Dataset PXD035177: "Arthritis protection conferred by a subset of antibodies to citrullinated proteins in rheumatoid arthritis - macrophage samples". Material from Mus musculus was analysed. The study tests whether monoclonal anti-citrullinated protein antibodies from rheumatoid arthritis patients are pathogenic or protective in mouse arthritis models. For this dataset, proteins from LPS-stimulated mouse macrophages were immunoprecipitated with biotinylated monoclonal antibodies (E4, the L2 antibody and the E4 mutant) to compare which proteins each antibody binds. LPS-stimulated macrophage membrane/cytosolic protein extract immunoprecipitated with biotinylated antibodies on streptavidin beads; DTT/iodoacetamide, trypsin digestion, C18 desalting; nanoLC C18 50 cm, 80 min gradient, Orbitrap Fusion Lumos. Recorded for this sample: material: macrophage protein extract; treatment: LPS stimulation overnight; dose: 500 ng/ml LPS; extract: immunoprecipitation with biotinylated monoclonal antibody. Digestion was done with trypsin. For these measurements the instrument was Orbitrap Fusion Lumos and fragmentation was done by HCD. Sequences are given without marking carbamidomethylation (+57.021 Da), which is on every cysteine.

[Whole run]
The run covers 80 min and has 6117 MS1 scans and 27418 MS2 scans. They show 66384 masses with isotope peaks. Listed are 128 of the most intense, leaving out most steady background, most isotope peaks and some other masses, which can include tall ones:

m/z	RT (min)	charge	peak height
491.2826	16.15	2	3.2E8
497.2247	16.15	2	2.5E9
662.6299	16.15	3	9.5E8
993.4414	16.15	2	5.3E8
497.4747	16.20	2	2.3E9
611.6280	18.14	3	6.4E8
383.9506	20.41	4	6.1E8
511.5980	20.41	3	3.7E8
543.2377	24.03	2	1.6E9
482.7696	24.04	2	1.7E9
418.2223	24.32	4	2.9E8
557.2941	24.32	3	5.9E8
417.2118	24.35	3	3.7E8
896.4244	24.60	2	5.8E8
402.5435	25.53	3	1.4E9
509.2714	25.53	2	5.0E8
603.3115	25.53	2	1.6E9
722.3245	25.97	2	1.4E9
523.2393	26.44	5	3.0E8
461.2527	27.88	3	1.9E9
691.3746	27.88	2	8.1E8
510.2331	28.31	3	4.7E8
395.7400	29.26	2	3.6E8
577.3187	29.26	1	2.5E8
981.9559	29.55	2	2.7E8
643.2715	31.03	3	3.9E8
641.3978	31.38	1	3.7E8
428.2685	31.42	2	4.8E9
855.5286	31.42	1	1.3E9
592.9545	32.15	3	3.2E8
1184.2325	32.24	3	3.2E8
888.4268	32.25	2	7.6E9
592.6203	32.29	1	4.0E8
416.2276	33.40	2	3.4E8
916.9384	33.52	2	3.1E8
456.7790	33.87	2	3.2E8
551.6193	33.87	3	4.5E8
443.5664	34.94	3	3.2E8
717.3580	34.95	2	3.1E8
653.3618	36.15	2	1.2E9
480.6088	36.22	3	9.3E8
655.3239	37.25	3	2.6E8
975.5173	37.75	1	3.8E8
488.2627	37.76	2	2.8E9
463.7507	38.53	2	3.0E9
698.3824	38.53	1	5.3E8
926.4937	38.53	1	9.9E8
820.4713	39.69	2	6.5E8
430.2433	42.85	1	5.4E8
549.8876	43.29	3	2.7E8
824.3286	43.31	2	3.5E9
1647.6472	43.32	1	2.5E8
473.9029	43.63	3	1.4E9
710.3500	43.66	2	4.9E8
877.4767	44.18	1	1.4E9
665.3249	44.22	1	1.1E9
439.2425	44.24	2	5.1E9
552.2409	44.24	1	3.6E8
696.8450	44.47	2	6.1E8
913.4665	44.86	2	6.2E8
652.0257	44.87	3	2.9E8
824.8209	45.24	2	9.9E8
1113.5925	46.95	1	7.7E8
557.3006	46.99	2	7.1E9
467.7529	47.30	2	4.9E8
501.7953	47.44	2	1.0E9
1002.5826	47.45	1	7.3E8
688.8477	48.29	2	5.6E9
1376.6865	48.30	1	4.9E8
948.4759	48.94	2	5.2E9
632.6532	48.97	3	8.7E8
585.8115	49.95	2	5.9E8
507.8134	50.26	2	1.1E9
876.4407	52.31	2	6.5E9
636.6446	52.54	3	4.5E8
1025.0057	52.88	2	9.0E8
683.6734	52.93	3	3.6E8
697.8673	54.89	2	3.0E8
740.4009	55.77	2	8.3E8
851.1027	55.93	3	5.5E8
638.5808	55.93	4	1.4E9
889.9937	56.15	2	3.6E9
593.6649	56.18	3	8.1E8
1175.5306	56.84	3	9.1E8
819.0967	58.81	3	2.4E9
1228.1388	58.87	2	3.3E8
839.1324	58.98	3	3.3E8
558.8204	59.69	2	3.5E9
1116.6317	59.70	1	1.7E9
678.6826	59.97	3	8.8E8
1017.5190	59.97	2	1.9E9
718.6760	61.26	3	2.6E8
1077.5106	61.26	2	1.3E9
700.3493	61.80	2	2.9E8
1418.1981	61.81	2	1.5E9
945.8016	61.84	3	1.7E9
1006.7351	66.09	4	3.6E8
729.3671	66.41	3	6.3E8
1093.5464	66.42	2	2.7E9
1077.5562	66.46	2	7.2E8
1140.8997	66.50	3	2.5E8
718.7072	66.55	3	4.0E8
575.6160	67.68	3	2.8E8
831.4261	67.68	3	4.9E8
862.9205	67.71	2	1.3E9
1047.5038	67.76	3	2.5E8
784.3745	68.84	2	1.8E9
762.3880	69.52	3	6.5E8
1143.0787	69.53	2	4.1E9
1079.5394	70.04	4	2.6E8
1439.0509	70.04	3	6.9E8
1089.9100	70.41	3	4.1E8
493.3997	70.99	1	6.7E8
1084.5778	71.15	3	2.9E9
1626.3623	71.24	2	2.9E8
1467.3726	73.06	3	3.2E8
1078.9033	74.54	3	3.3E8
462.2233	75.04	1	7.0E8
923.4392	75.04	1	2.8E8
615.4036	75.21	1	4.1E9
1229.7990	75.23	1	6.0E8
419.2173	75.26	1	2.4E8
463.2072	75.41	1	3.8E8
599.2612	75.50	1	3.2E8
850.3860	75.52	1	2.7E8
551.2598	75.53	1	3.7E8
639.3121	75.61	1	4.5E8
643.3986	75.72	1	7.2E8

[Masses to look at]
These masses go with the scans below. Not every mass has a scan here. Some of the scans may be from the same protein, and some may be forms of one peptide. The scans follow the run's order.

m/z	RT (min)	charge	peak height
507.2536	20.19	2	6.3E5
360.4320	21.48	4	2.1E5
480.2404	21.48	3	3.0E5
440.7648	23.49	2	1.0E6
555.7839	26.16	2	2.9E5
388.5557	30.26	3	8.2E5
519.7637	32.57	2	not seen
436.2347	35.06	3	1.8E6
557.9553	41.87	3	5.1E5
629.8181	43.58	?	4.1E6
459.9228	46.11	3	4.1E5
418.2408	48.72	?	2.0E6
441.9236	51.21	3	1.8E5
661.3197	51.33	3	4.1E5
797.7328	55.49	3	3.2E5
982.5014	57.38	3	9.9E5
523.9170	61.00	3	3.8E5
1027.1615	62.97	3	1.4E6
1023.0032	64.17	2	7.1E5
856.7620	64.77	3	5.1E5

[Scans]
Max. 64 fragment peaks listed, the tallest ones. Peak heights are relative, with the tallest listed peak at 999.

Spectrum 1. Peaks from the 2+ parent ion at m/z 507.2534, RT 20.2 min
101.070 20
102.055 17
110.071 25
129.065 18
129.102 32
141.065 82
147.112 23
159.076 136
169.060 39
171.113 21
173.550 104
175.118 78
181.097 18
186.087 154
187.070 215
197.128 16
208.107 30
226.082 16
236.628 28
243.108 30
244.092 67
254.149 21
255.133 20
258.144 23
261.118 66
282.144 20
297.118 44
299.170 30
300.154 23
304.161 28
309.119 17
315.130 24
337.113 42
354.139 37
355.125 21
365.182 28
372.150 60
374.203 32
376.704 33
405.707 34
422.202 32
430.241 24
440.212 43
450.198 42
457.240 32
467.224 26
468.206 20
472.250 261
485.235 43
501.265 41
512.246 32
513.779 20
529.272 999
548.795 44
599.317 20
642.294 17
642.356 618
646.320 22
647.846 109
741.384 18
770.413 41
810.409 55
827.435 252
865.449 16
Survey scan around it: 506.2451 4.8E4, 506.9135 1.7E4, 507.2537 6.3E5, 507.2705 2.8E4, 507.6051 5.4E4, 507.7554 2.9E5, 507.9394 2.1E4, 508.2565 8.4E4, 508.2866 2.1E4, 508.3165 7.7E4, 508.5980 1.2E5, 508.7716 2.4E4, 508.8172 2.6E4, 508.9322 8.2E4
Best candidate: GEGGAQPLER
How sure: near certain
Fragment annotation: 101.070: immonium Q; 102.055: immonium E; 159.076: a2+; 169.060: b2-H2O+; 175.118: y1+; 186.087: internal GGA; 187.070: b2+; 226.082: b3-H2O+; 244.092: b3+; 304.161: y2+; 315.130: internal EGGA; 354.139: b5-H2O+; 372.150: b5+; 376.704: y7-H2O++; 405.707: y8-NH3++; 642.356: y5+; 770.413: y7+; 810.409: y8-NH3+; 827.435: y8+

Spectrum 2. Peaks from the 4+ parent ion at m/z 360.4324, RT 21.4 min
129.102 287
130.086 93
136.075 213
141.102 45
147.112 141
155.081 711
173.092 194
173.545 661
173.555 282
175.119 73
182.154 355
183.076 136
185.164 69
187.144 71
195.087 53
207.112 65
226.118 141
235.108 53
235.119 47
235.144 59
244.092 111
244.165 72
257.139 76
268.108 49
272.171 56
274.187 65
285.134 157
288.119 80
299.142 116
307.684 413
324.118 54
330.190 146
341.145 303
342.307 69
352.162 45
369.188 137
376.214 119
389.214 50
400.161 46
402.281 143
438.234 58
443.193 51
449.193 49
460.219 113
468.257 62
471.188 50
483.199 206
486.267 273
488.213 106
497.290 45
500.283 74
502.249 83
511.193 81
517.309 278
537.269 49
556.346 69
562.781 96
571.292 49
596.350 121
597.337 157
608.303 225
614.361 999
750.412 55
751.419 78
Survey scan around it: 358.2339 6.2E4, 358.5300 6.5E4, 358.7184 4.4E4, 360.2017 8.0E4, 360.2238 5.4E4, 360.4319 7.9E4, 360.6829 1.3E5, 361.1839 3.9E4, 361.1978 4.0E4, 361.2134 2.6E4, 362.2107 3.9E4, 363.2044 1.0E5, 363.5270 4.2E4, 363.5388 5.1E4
Best candidate: EAPQDFHPDRVK
How sure: near certain
Fragment annotation: 129.102: y1-H2O+; 130.086: y1-NH3+; 147.112: y1+; 173.092: a2+; 183.076: b2-H2O+; 307.684: y5++; 341.145: internal PQD; 369.188: internal PDR; 376.214: y6++; 400.161: internal DFH; 402.281: y3+; 468.257: internal PDRV; 488.213: internal PQDF; 500.283: y4-NH3+; 517.309: y4+; 562.781: y9-NH3++; 571.292: y9++; 596.350: y5-H2O+; 597.337: y5-NH3+; 614.361: y5+; 751.419: y6+

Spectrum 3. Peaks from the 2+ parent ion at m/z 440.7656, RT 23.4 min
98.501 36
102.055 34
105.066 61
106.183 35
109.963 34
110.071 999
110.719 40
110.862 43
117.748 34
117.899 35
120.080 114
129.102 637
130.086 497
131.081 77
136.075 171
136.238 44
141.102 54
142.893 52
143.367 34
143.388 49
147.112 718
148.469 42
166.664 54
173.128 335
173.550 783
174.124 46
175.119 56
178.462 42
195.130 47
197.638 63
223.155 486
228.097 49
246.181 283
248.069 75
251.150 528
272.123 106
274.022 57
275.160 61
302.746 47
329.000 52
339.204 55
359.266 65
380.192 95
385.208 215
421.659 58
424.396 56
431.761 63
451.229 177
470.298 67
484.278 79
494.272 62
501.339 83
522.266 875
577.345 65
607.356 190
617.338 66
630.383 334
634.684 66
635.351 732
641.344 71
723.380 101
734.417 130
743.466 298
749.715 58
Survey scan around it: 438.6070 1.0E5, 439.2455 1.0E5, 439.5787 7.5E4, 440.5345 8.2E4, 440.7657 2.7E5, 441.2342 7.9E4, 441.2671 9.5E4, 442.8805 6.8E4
Best candidate: HLEAALVK
How sure: near certain
Fragment annotation: 102.055: immonium E; 110.071: immonium H; 129.102: y1-H2O+; 130.086: y1-NH3+; 147.112: y1+; 223.155: a2+; 246.181: y2+; 251.150: b2+; 272.123: internal EAA; 359.266: y3+; 380.192: b3+; 385.208: internal LEAA; 431.761: parent-H2O++; 451.229: b4+; 494.272: a5+; 501.339: y5+; 522.266: b5+; 607.356: a6+; 617.338: b6-H2O+; 630.383: y6+; 635.351: b6+; 734.417: b7+; 743.466: y7+

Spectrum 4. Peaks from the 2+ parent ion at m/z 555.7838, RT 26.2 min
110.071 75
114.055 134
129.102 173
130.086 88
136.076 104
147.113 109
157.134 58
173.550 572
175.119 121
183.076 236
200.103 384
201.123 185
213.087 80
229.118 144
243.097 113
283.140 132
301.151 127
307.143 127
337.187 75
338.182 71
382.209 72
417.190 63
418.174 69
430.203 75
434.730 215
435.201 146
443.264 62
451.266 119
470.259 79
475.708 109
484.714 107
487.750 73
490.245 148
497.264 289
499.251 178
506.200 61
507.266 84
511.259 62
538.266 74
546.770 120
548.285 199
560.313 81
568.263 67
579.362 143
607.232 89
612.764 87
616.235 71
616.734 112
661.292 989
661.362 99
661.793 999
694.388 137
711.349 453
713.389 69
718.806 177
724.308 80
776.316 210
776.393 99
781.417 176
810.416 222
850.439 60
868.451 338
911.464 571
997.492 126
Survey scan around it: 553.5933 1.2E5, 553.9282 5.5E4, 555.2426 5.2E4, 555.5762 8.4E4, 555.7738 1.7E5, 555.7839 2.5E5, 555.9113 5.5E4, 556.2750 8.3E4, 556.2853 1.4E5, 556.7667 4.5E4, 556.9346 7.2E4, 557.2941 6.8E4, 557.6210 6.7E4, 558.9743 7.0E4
Best candidate: AQTVYLQCK
How sure: near certain
Fragment annotation: 129.102: y1-H2O+; 130.086: y1-NH3+; 136.076: immonium Y; 147.113: y1+; 183.076: b2-NH3+; 200.103: b2+; 283.140: b3-H2O+; 301.151: b3+; 307.143: y2+; 382.209: b4-H2O+; 417.190: y3-H2O+; 418.174: y3-NH3+; 435.201: y3+; 511.259: y8-H2O++; 548.285: y4+; 711.349: y5+; 810.416: y6+; 911.464: y7+

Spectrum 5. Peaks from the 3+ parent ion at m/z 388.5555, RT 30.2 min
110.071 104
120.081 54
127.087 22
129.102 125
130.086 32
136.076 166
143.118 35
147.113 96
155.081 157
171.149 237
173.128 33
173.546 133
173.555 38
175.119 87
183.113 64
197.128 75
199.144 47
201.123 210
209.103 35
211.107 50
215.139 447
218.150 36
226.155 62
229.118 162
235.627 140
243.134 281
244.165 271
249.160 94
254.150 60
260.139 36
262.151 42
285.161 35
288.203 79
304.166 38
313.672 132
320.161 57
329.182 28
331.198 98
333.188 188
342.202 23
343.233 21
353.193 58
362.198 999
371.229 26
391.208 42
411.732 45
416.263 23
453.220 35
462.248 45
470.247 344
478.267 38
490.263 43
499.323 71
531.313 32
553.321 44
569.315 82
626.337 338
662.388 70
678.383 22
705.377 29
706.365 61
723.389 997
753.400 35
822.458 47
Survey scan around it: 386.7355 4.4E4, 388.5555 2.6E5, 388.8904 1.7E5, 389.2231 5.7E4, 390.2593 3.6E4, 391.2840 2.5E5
Best candidate: LEVVPGVHASR
How sure: near certain
Fragment annotation: 110.071: immonium H; 127.087: internal PG-CO; 155.081: internal PG; 171.149: internal VV-CO; 175.119: y1+; 197.128: internal VP; 199.144: internal VV; 201.123: internal EV-CO; 209.103: internal HA; 211.107: internal EV-H2O; 215.139: a2+; 229.118: internal EV; 235.627: y4++; 243.134: b2+; 254.150: internal VPG; 262.151: y2+; 285.161: y5++; 313.672: y6++; 333.188: y3+; 342.202: b3+; 353.193: y7-H2O++; 362.198: y7++; 391.208: internal PGVH; 411.732: y8++; 453.220: y4-NH3+; 462.248: internal PGVHA; 470.247: y4+; 569.315: y5+; 626.337: y6+; 705.377: y7-H2O+; 706.365: y7-NH3+; 723.389: y7+; 822.458: y8+

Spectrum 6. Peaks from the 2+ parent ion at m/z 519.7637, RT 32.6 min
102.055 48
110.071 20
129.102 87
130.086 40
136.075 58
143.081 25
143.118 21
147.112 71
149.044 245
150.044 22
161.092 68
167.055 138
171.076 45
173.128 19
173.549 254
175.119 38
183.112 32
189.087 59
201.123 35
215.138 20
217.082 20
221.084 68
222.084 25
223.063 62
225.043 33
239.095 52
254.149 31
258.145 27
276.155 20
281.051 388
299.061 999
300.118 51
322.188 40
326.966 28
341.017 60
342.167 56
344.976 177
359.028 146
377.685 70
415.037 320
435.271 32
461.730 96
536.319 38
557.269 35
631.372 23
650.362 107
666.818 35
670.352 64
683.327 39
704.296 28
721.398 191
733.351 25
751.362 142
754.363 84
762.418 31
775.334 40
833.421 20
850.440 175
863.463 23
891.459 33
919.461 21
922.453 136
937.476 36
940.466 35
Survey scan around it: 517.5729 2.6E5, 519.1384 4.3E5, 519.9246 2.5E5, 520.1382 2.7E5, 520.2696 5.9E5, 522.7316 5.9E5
Best candidate: TSEANTLFR
How sure: near certain
Fragment annotation: 102.055: immonium E; 161.092: a2+; 171.076: b2-H2O+; 175.119: y1+; 189.087: b2+; 300.118: b3-H2O+; 322.188: y2+; 435.271: y3+; 536.319: y4+; 650.362: y5+; 721.398: y6+; 833.421: y7-NH3+; 850.440: y7+; 919.461: y8-H2O+; 937.476: y8+

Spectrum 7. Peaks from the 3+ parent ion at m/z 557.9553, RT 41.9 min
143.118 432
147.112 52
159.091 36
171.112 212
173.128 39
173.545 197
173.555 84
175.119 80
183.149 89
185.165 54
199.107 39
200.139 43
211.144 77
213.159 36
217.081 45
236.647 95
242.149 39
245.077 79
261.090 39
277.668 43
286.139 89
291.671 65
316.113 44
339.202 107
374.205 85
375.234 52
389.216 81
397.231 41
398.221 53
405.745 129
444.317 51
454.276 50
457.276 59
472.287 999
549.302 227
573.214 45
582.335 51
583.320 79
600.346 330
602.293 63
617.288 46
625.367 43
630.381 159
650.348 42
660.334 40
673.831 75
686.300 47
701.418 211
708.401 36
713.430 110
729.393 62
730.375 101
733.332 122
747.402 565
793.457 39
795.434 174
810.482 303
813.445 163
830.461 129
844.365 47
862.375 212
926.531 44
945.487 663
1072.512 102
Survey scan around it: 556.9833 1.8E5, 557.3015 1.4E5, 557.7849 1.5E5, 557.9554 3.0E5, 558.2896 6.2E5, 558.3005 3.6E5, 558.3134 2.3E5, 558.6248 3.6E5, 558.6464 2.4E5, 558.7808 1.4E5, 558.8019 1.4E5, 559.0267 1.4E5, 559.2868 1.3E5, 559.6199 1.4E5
Best candidate: AKESWMEPLQPTVR
How sure: near certain
Fragment annotation: 159.091: immonium W; 175.119: y1+; 200.139: b2+; 236.647: y4++; 291.671: y5-H2O++; 339.202: internal PLQ; 375.234: y3+; 397.231: y7-NH3++; 405.745: y7++; 454.276: y4-H2O+; 472.287: y4+; 582.335: y5-H2O+; 583.320: y5-NH3+; 600.346: y5+; 602.293: b5+; 713.430: y6+; 733.332: b6+; 793.457: y7-NH3+; 810.482: y7+; 844.365: b7-H2O+; 862.375: b7+; 1072.512: b9+

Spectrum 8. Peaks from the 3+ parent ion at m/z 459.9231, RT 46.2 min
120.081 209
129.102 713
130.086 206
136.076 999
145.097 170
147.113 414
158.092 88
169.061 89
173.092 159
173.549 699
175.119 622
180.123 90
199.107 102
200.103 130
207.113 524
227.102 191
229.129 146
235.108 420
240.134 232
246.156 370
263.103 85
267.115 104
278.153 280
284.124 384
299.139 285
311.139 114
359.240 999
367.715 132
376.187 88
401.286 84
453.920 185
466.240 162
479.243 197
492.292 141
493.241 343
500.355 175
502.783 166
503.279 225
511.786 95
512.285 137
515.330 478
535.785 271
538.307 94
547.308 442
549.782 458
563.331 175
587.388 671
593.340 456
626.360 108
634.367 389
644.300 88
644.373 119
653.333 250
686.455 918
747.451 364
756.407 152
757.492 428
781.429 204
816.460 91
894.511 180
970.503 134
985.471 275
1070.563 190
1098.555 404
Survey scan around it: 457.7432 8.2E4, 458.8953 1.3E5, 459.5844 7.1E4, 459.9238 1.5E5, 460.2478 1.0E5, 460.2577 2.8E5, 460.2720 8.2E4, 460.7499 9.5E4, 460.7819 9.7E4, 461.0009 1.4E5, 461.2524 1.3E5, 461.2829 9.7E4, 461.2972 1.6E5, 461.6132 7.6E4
Best candidate: QGVAQLKDFIMK
How sure: near certain
Fragment annotation: 120.081: immonium F; 129.102: y1-H2O+; 130.086: y1-NH3+; 147.113: y1+; 158.092: a2+; 169.061: b2-NH3+; 278.153: y2+; 453.920: parent-H2O+++; 466.240: b5-H2O+; 502.783: y8-H2O++; 503.279: y8-NH3++; 511.786: y8++; 538.307: y4+; 547.308: y9++; 653.333: y5+; 781.429: y6+; 894.511: y7+; 970.503: b9-NH3+

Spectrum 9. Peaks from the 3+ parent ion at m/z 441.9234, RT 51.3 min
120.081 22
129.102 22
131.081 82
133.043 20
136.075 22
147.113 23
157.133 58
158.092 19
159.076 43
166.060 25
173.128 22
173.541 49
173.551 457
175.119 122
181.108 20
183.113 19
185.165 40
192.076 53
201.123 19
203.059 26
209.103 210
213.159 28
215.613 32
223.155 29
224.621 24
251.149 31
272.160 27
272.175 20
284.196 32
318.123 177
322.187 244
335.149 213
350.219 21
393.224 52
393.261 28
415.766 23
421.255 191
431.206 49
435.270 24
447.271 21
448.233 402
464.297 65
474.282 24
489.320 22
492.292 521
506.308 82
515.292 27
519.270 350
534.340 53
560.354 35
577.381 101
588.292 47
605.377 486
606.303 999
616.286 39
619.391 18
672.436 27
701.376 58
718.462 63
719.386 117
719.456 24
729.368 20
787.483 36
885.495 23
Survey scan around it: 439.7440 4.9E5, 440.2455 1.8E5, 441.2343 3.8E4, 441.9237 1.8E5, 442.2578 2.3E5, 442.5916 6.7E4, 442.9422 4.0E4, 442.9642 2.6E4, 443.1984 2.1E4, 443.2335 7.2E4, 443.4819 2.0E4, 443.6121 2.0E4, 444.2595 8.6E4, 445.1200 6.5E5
Best candidate: AHLVALLSAICR
How sure: near certain
Fragment annotation: 131.081: internal SA-CO; 133.043: immonium C(cam); 158.092: y1-NH3+; 159.076: internal SA; 173.128: internal LS-CO; 175.119: y1+; 181.108: a2+; 183.113: internal LS-H2O; 185.165: internal LV-CO; 201.123: internal LS; 209.103: b2+; 213.159: internal LV; 223.155: internal HL-CO; 224.621: y3++; 251.149: internal HL; 272.160: internal LSA; 284.196: internal LVA; 318.123: y2-NH3+; 322.187: b3+; 335.149: y2+; 350.219: internal HLV; 393.261: a4+; 421.255: b4+; 431.206: y3-NH3+; 448.233: y3+; 464.297: a5+; 474.282: b5-H2O+; 492.292: b5+; 519.270: y4+; 577.381: a6+; 588.292: y5-H2O+; 605.377: b6+; 606.303: y5+; 701.376: y6-H2O+; 718.462: b7+; 719.386: y6+; 787.483: b8-H2O+; 885.495: y8-H2O+

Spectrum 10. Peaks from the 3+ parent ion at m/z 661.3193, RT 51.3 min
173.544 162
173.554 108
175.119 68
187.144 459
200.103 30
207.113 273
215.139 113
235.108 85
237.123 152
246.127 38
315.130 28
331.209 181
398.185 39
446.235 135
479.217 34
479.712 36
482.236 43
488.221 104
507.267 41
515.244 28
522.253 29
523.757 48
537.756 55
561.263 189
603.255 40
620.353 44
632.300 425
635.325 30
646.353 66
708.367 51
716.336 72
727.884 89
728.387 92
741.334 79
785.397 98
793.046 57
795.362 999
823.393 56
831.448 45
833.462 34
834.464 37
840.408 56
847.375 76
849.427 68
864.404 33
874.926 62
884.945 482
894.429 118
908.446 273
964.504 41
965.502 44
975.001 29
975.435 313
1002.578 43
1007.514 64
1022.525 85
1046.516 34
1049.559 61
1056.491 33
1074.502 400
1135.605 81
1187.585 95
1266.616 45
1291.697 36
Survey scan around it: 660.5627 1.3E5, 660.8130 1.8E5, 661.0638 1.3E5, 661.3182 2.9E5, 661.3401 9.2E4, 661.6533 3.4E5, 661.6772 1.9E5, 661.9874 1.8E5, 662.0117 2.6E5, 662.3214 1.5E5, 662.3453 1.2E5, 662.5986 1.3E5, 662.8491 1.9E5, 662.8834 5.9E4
Best candidate: SFGSSHIMQVIYADDVGR
How sure: near certain
Fragment annotation: 175.119: y1+; 207.113: a2+; 235.108: b2+; 331.209: y3+; 398.185: y7++; 446.235: y4+; 479.217: b9-H2O++; 479.712: b9-NH3++; 488.221: b9++; 537.756: b10++; 561.263: y5+; 603.255: b6+; 632.300: y6+; 716.336: b7+; 795.362: y7+; 847.375: b8+; 908.446: y8+; 975.435: b9+; 1007.514: y9+; 1056.491: b10-H2O+; 1074.502: b10+; 1187.585: b11+; 1266.616: y11+
Probable second peptide in the scan: TIAQDYGVLKADEGISFR (3+), giving 215.139: b2+; 708.367: y6+; 823.393: y7+; 894.429: y8+; 1022.525: y9+; 1135.605: y10+; 1291.697: y12+

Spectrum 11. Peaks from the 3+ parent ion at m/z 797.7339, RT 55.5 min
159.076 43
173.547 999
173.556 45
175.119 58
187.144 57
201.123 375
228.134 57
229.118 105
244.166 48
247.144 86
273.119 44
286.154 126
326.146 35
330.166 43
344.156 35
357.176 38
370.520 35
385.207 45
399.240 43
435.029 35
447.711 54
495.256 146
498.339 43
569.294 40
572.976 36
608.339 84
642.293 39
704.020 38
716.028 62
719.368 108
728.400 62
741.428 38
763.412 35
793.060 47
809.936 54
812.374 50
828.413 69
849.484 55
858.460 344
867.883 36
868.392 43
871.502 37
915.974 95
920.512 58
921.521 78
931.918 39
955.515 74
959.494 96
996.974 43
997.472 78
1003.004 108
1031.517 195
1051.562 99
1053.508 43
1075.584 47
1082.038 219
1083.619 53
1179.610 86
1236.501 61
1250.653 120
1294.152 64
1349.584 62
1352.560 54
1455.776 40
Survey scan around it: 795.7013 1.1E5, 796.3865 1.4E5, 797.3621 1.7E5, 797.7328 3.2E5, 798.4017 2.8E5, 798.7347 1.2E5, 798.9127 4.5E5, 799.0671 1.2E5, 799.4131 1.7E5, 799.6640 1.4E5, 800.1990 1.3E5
Best candidate: DITGSSDPYCIVKVDNEPIIR
How sure: near certain
Fragment annotation: 175.119: y1+; 201.123: a2+; 229.118: b2+; 330.166: b3+; 498.339: y4+; 728.400: y12++; 741.428: y6+; 809.936: y13++; 858.460: y14++; 915.974: y15++; 955.515: y8+; 959.494: y16++; 1003.004: y17++; 1031.517: y18++; 1082.038: y19++; 1083.619: y9+

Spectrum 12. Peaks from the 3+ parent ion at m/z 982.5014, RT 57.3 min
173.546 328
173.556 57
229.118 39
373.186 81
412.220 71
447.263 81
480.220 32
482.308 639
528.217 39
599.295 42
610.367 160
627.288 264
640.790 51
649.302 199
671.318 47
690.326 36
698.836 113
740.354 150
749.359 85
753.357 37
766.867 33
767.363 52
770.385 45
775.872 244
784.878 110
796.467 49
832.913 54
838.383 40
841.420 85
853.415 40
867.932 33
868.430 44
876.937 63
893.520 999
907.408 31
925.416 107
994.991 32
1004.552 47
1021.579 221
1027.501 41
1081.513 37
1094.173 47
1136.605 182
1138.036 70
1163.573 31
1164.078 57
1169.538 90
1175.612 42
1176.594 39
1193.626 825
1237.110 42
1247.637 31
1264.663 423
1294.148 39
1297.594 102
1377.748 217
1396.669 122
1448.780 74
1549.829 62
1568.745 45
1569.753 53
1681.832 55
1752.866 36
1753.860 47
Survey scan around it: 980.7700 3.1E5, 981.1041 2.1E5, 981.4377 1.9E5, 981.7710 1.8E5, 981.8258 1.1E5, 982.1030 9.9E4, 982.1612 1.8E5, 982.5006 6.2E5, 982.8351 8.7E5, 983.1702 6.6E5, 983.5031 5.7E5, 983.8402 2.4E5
Best candidate: FGGEHVPNSPFQVTALAGDQPTVQT(-h2o)PLR
How sure: toss-up
Other possibilities: FGGEHVPNSPFQVTALAGDQPT(-h2o)VQTPLR (toss-up)
The doubt is over which residue is modified.
Fragment annotation, assuming the first: 373.186: internal PFQ; 412.220: internal TVQT(-h2o); 447.263: y8++; 528.217: b5+; 599.295: a6+; 627.288: b6+; 640.790: b12-NH3++; 649.302: b12++; 671.318: internal PNSPFQ; 690.326: b13-NH3++; 698.836: b13++; 740.354: b14-H2O++; 749.359: b14++; 775.872: b15-H2O++; 784.878: b15++; 796.467: y7+; 832.913: b16-NH3++; 838.383: b8+; 841.420: b16++; 867.932: b17-H2O++; 868.430: b17-NH3++; 876.937: b17++; 893.520: y8+; 907.408: b9-H2O+; 925.416: b9+; 1004.552: y9-NH3+; 1021.579: y9+; 1136.605: y10+; 1169.538: b11+; 1175.612: y11-H2O+; 1176.594: y11-NH3+; 1193.626: y11+; 1247.637: y12-NH3+; 1264.663: y12+; 1297.594: b12+; 1377.748: y13+; 1396.669: b13+; 1448.780: y14+; 1549.829: y15+; 1568.745: b15+; 1569.753: b15+ M+1; 1681.832: b16+; 1752.866: b17+; 1753.860: b17+ M+1

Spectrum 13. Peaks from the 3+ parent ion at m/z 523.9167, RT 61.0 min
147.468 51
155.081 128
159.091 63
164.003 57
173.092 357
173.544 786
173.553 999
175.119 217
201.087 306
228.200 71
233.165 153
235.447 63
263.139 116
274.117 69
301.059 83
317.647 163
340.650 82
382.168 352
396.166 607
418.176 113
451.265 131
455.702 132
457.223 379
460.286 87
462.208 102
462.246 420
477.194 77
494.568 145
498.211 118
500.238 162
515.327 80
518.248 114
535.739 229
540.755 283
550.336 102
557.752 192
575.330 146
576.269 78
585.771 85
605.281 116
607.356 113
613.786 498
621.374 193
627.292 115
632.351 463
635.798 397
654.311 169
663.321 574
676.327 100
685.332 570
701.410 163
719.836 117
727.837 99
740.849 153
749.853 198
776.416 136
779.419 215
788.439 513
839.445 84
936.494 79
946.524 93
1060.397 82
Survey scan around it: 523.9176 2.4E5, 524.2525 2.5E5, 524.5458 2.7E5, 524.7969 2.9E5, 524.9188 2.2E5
Best candidate: AEVGVPAEFGIWTR plus a calcium ion in place of two protons (+37.947 Da), site not determined
How sure: very likely
Fragment annotation: 159.091: immonium W; 173.092: a2+; 175.119: y1+; 201.087: b2+; 457.223: y12+++; 462.246: y3+; 500.238: y13+++; 557.752: y9++; 575.330: y4+; 632.351: y5+; 635.798: y11++; 676.327: y12-H2O++; 685.332: y12++; 740.849: y13-H2O++; 749.853: y13++; 779.419: y6+

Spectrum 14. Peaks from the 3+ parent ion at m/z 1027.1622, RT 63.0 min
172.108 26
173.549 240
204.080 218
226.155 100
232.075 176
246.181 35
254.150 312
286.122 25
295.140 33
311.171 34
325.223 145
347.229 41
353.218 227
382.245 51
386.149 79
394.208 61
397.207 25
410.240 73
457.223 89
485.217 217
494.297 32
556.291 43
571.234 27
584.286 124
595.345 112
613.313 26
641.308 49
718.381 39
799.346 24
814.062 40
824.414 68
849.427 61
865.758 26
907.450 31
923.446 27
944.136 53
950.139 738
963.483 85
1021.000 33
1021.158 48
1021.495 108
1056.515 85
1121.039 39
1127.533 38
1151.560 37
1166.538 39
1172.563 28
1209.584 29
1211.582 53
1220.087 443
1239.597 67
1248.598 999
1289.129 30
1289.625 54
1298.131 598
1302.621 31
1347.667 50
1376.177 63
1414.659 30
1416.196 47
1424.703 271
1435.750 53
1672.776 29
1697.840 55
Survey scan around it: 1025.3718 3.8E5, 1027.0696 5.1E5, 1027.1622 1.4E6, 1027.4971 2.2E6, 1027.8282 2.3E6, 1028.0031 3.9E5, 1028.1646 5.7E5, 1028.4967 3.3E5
Best candidate: CAPGVVGPTEADIDFDIIRNDNDTFTVK
How sure: near certain
Fragment annotation: 204.080: a2+; 232.075: b2+; 246.181: y2+; 254.150: internal PGV; 347.229: y3+; 353.218: internal PGVV; 386.149: b4+; 410.240: internal PGVVG; 457.223: a5+; 485.217: b5+; 494.297: y4+; 556.291: a6+; 584.286: b6+; 595.345: y5+; 613.313: a7+; 641.308: b7+; 718.381: y12++; 824.414: y7+; 849.427: y14++; 950.139: y26+++; 963.483: y16++; 1021.000: y17++; 1021.158: parent-H2O+++; 1021.495: parent-H2O+++ M+1; 1056.515: y18++; 1121.039: y19++; 1209.584: y10+; 1211.582: y21-NH3++; 1220.087: y21++; 1239.597: y22-H2O++; 1248.598: y22++; 1289.129: y23-H2O++; 1289.625: y23-NH3++; 1298.131: y23++; 1347.667: y24++; 1376.177: y25++; 1416.196: y26-NH3++; 1424.703: y26++; 1435.750: y12+; 1697.840: y14+

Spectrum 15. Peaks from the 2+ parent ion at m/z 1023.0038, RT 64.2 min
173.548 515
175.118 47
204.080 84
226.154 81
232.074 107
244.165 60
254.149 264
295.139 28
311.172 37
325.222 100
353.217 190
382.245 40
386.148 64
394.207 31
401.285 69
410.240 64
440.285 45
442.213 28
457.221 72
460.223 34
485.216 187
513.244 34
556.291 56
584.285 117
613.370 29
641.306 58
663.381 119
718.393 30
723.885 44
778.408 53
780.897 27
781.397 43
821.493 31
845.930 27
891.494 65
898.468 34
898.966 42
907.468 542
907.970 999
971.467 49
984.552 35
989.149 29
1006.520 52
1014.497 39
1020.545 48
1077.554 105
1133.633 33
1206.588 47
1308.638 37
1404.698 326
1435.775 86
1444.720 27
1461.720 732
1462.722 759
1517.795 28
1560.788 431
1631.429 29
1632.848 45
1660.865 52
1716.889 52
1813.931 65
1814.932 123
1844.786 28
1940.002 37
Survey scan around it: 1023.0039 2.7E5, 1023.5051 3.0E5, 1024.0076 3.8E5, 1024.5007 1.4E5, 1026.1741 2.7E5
Compared with scan 14, the neutral mass is about 1034.47 Da lighter. Recurring here: that scan's b2+, b4+, b5+, b6+ and b7+. Moved by the same mass, divided by the ion's charge: that scan's y10+ to 175.118 (y1+ here), y12+ to 401.285 (y3+ here), y14+ to 663.381 (y5+ here), y23++ to 780.897 (y14++ here), y26++ to 907.468 (y17++ here).
Best candidate: CAPGVVGPTEADIDFDIIR
How sure: near certain
Fragment annotation: 175.118: y1+; 204.080: a2+; 232.074: b2+; 254.149: internal PGV; 353.217: internal PGVV; 386.148: b4+; 401.285: y3+; 410.240: internal PGVVG; 457.221: a5+; 485.216: b5+; 556.291: a6+; 584.285: b6+; 641.306: b7+; 663.381: y5+; 778.408: y6+; 780.897: y14++; 781.397: y14++ M+1; 891.494: y7+; 898.468: y17-H2O++; 898.966: y17-H2O++ M+1; 907.468: y17++; 907.970: y17++ M+1; 1006.520: y8+; 1014.497: parent-NH3++; 1077.554: y9+; 1206.588: y10+; 1404.698: y12+; 1461.720: y13+; 1462.722: y13+ M+1; 1560.788: y14+; 1716.889: y16+; 1813.931: y17+; 1814.932: y17+ M+1

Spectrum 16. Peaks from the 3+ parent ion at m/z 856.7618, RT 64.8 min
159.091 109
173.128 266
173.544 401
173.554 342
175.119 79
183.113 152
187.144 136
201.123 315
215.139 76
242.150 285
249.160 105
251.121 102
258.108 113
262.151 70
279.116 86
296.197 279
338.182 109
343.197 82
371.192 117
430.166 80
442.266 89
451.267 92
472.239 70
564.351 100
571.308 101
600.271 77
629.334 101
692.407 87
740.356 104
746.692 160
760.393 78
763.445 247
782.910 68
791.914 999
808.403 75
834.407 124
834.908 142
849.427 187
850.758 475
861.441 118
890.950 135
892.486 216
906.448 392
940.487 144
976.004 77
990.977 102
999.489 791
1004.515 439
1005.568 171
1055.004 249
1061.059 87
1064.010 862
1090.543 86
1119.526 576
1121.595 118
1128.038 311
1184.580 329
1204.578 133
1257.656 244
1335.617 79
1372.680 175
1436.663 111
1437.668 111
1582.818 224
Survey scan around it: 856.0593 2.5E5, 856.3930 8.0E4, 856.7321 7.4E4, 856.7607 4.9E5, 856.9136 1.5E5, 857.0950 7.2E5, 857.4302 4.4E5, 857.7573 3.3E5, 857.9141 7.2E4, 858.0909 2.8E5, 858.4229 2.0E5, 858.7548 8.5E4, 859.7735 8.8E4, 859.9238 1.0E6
Best candidate: VTLQEWNDPLDHDLEAQLIYR
How sure: near certain
Fragment annotation: 159.091: immonium W; 173.128: a2+; 175.119: y1+; 183.113: b2-H2O+; 187.144: internal TL-CO; 201.123: b2+; 215.139: internal TL; 242.150: internal LQ; 258.108: internal QE; 296.197: b3-H2O+; 338.182: y2+; 343.197: internal TLQ; 371.192: internal LQE; 442.266: b4+; 451.267: y3+; 472.239: internal TLQE; 564.351: y4+; 571.308: b5+; 629.334: y10++; 692.407: y5+; 740.356: b6-NH3+; 763.445: y6+; 782.910: y13-H2O++; 791.914: y13++; 849.427: y14++; 850.758: parent-H2O+++; 892.486: y7+; 906.448: y15++; 990.977: y16-NH3++; 999.489: y16++; 1005.568: y8+; 1055.004: y17-H2O++; 1064.010: y17++; 1119.526: y18-NH3++; 1128.038: y18++; 1184.580: y19++; 1257.656: y10+; 1372.680: y11+; 1582.818: y13+

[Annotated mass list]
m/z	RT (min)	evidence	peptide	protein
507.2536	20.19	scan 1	GEGGAQPLER	Arhgap31
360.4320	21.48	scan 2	EAPQDFHPDRVK	Flna
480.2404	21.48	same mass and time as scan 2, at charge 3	EAPQDFHPDRVK	Flna
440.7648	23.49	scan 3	HLEAALVK	Srrm2
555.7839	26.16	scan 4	AQTVYLQCK	Rasa4
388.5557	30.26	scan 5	LEVVPGVHASR	Rasa4
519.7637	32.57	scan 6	TSEANTLFR	Rasa4
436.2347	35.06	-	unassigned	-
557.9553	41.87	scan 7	AKESWMEPLQPTVR	Rasa4
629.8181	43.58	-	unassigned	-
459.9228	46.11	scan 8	QGVAQLKDFIMK	Rasa4
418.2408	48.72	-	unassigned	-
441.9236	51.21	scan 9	AHLVALLSAICR	Rasa4
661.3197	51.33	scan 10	SFGSSHIMQVIYADDVGR	Rasa4
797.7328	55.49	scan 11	DITGSSDPYCIVKVDNEPIIR	Rasa4
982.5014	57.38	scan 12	FGGEHVPNSPFQVTALAGDQPTVQT(-h2o)PLR (site uncertain)	Flna
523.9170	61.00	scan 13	AEVGVPAEFGIWTR plus a calcium ion in place of two protons (+37.947 Da), site not determined	Flna
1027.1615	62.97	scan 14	CAPGVVGPTEADIDFDIIRNDNDTFTVK	Flna
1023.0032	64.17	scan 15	CAPGVVGPTEADIDFDIIR	Flna
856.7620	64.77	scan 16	VTLQEWNDPLDHDLEAQLIYR	Rasa4

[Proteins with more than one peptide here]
- Scans 2, 12, 13, 14 and 15: 5 peptides of Filamin-A (Flna, Q8BTM8). These scans cover residues 665-676, 810-837, 1726-1753 and 2251-2264 of its 2647 residues.
- Scans 4, 5, 6, 7, 8, 9, 10, 11 and 16: 9 peptides of Ras GTPase-activating protein 4 (Rasa4, Q6PFQ7). These scans cover residues 21-41, 124-134, 334-342, 417-428, 519-544, 629-655 and 711-731 of its 802 residues.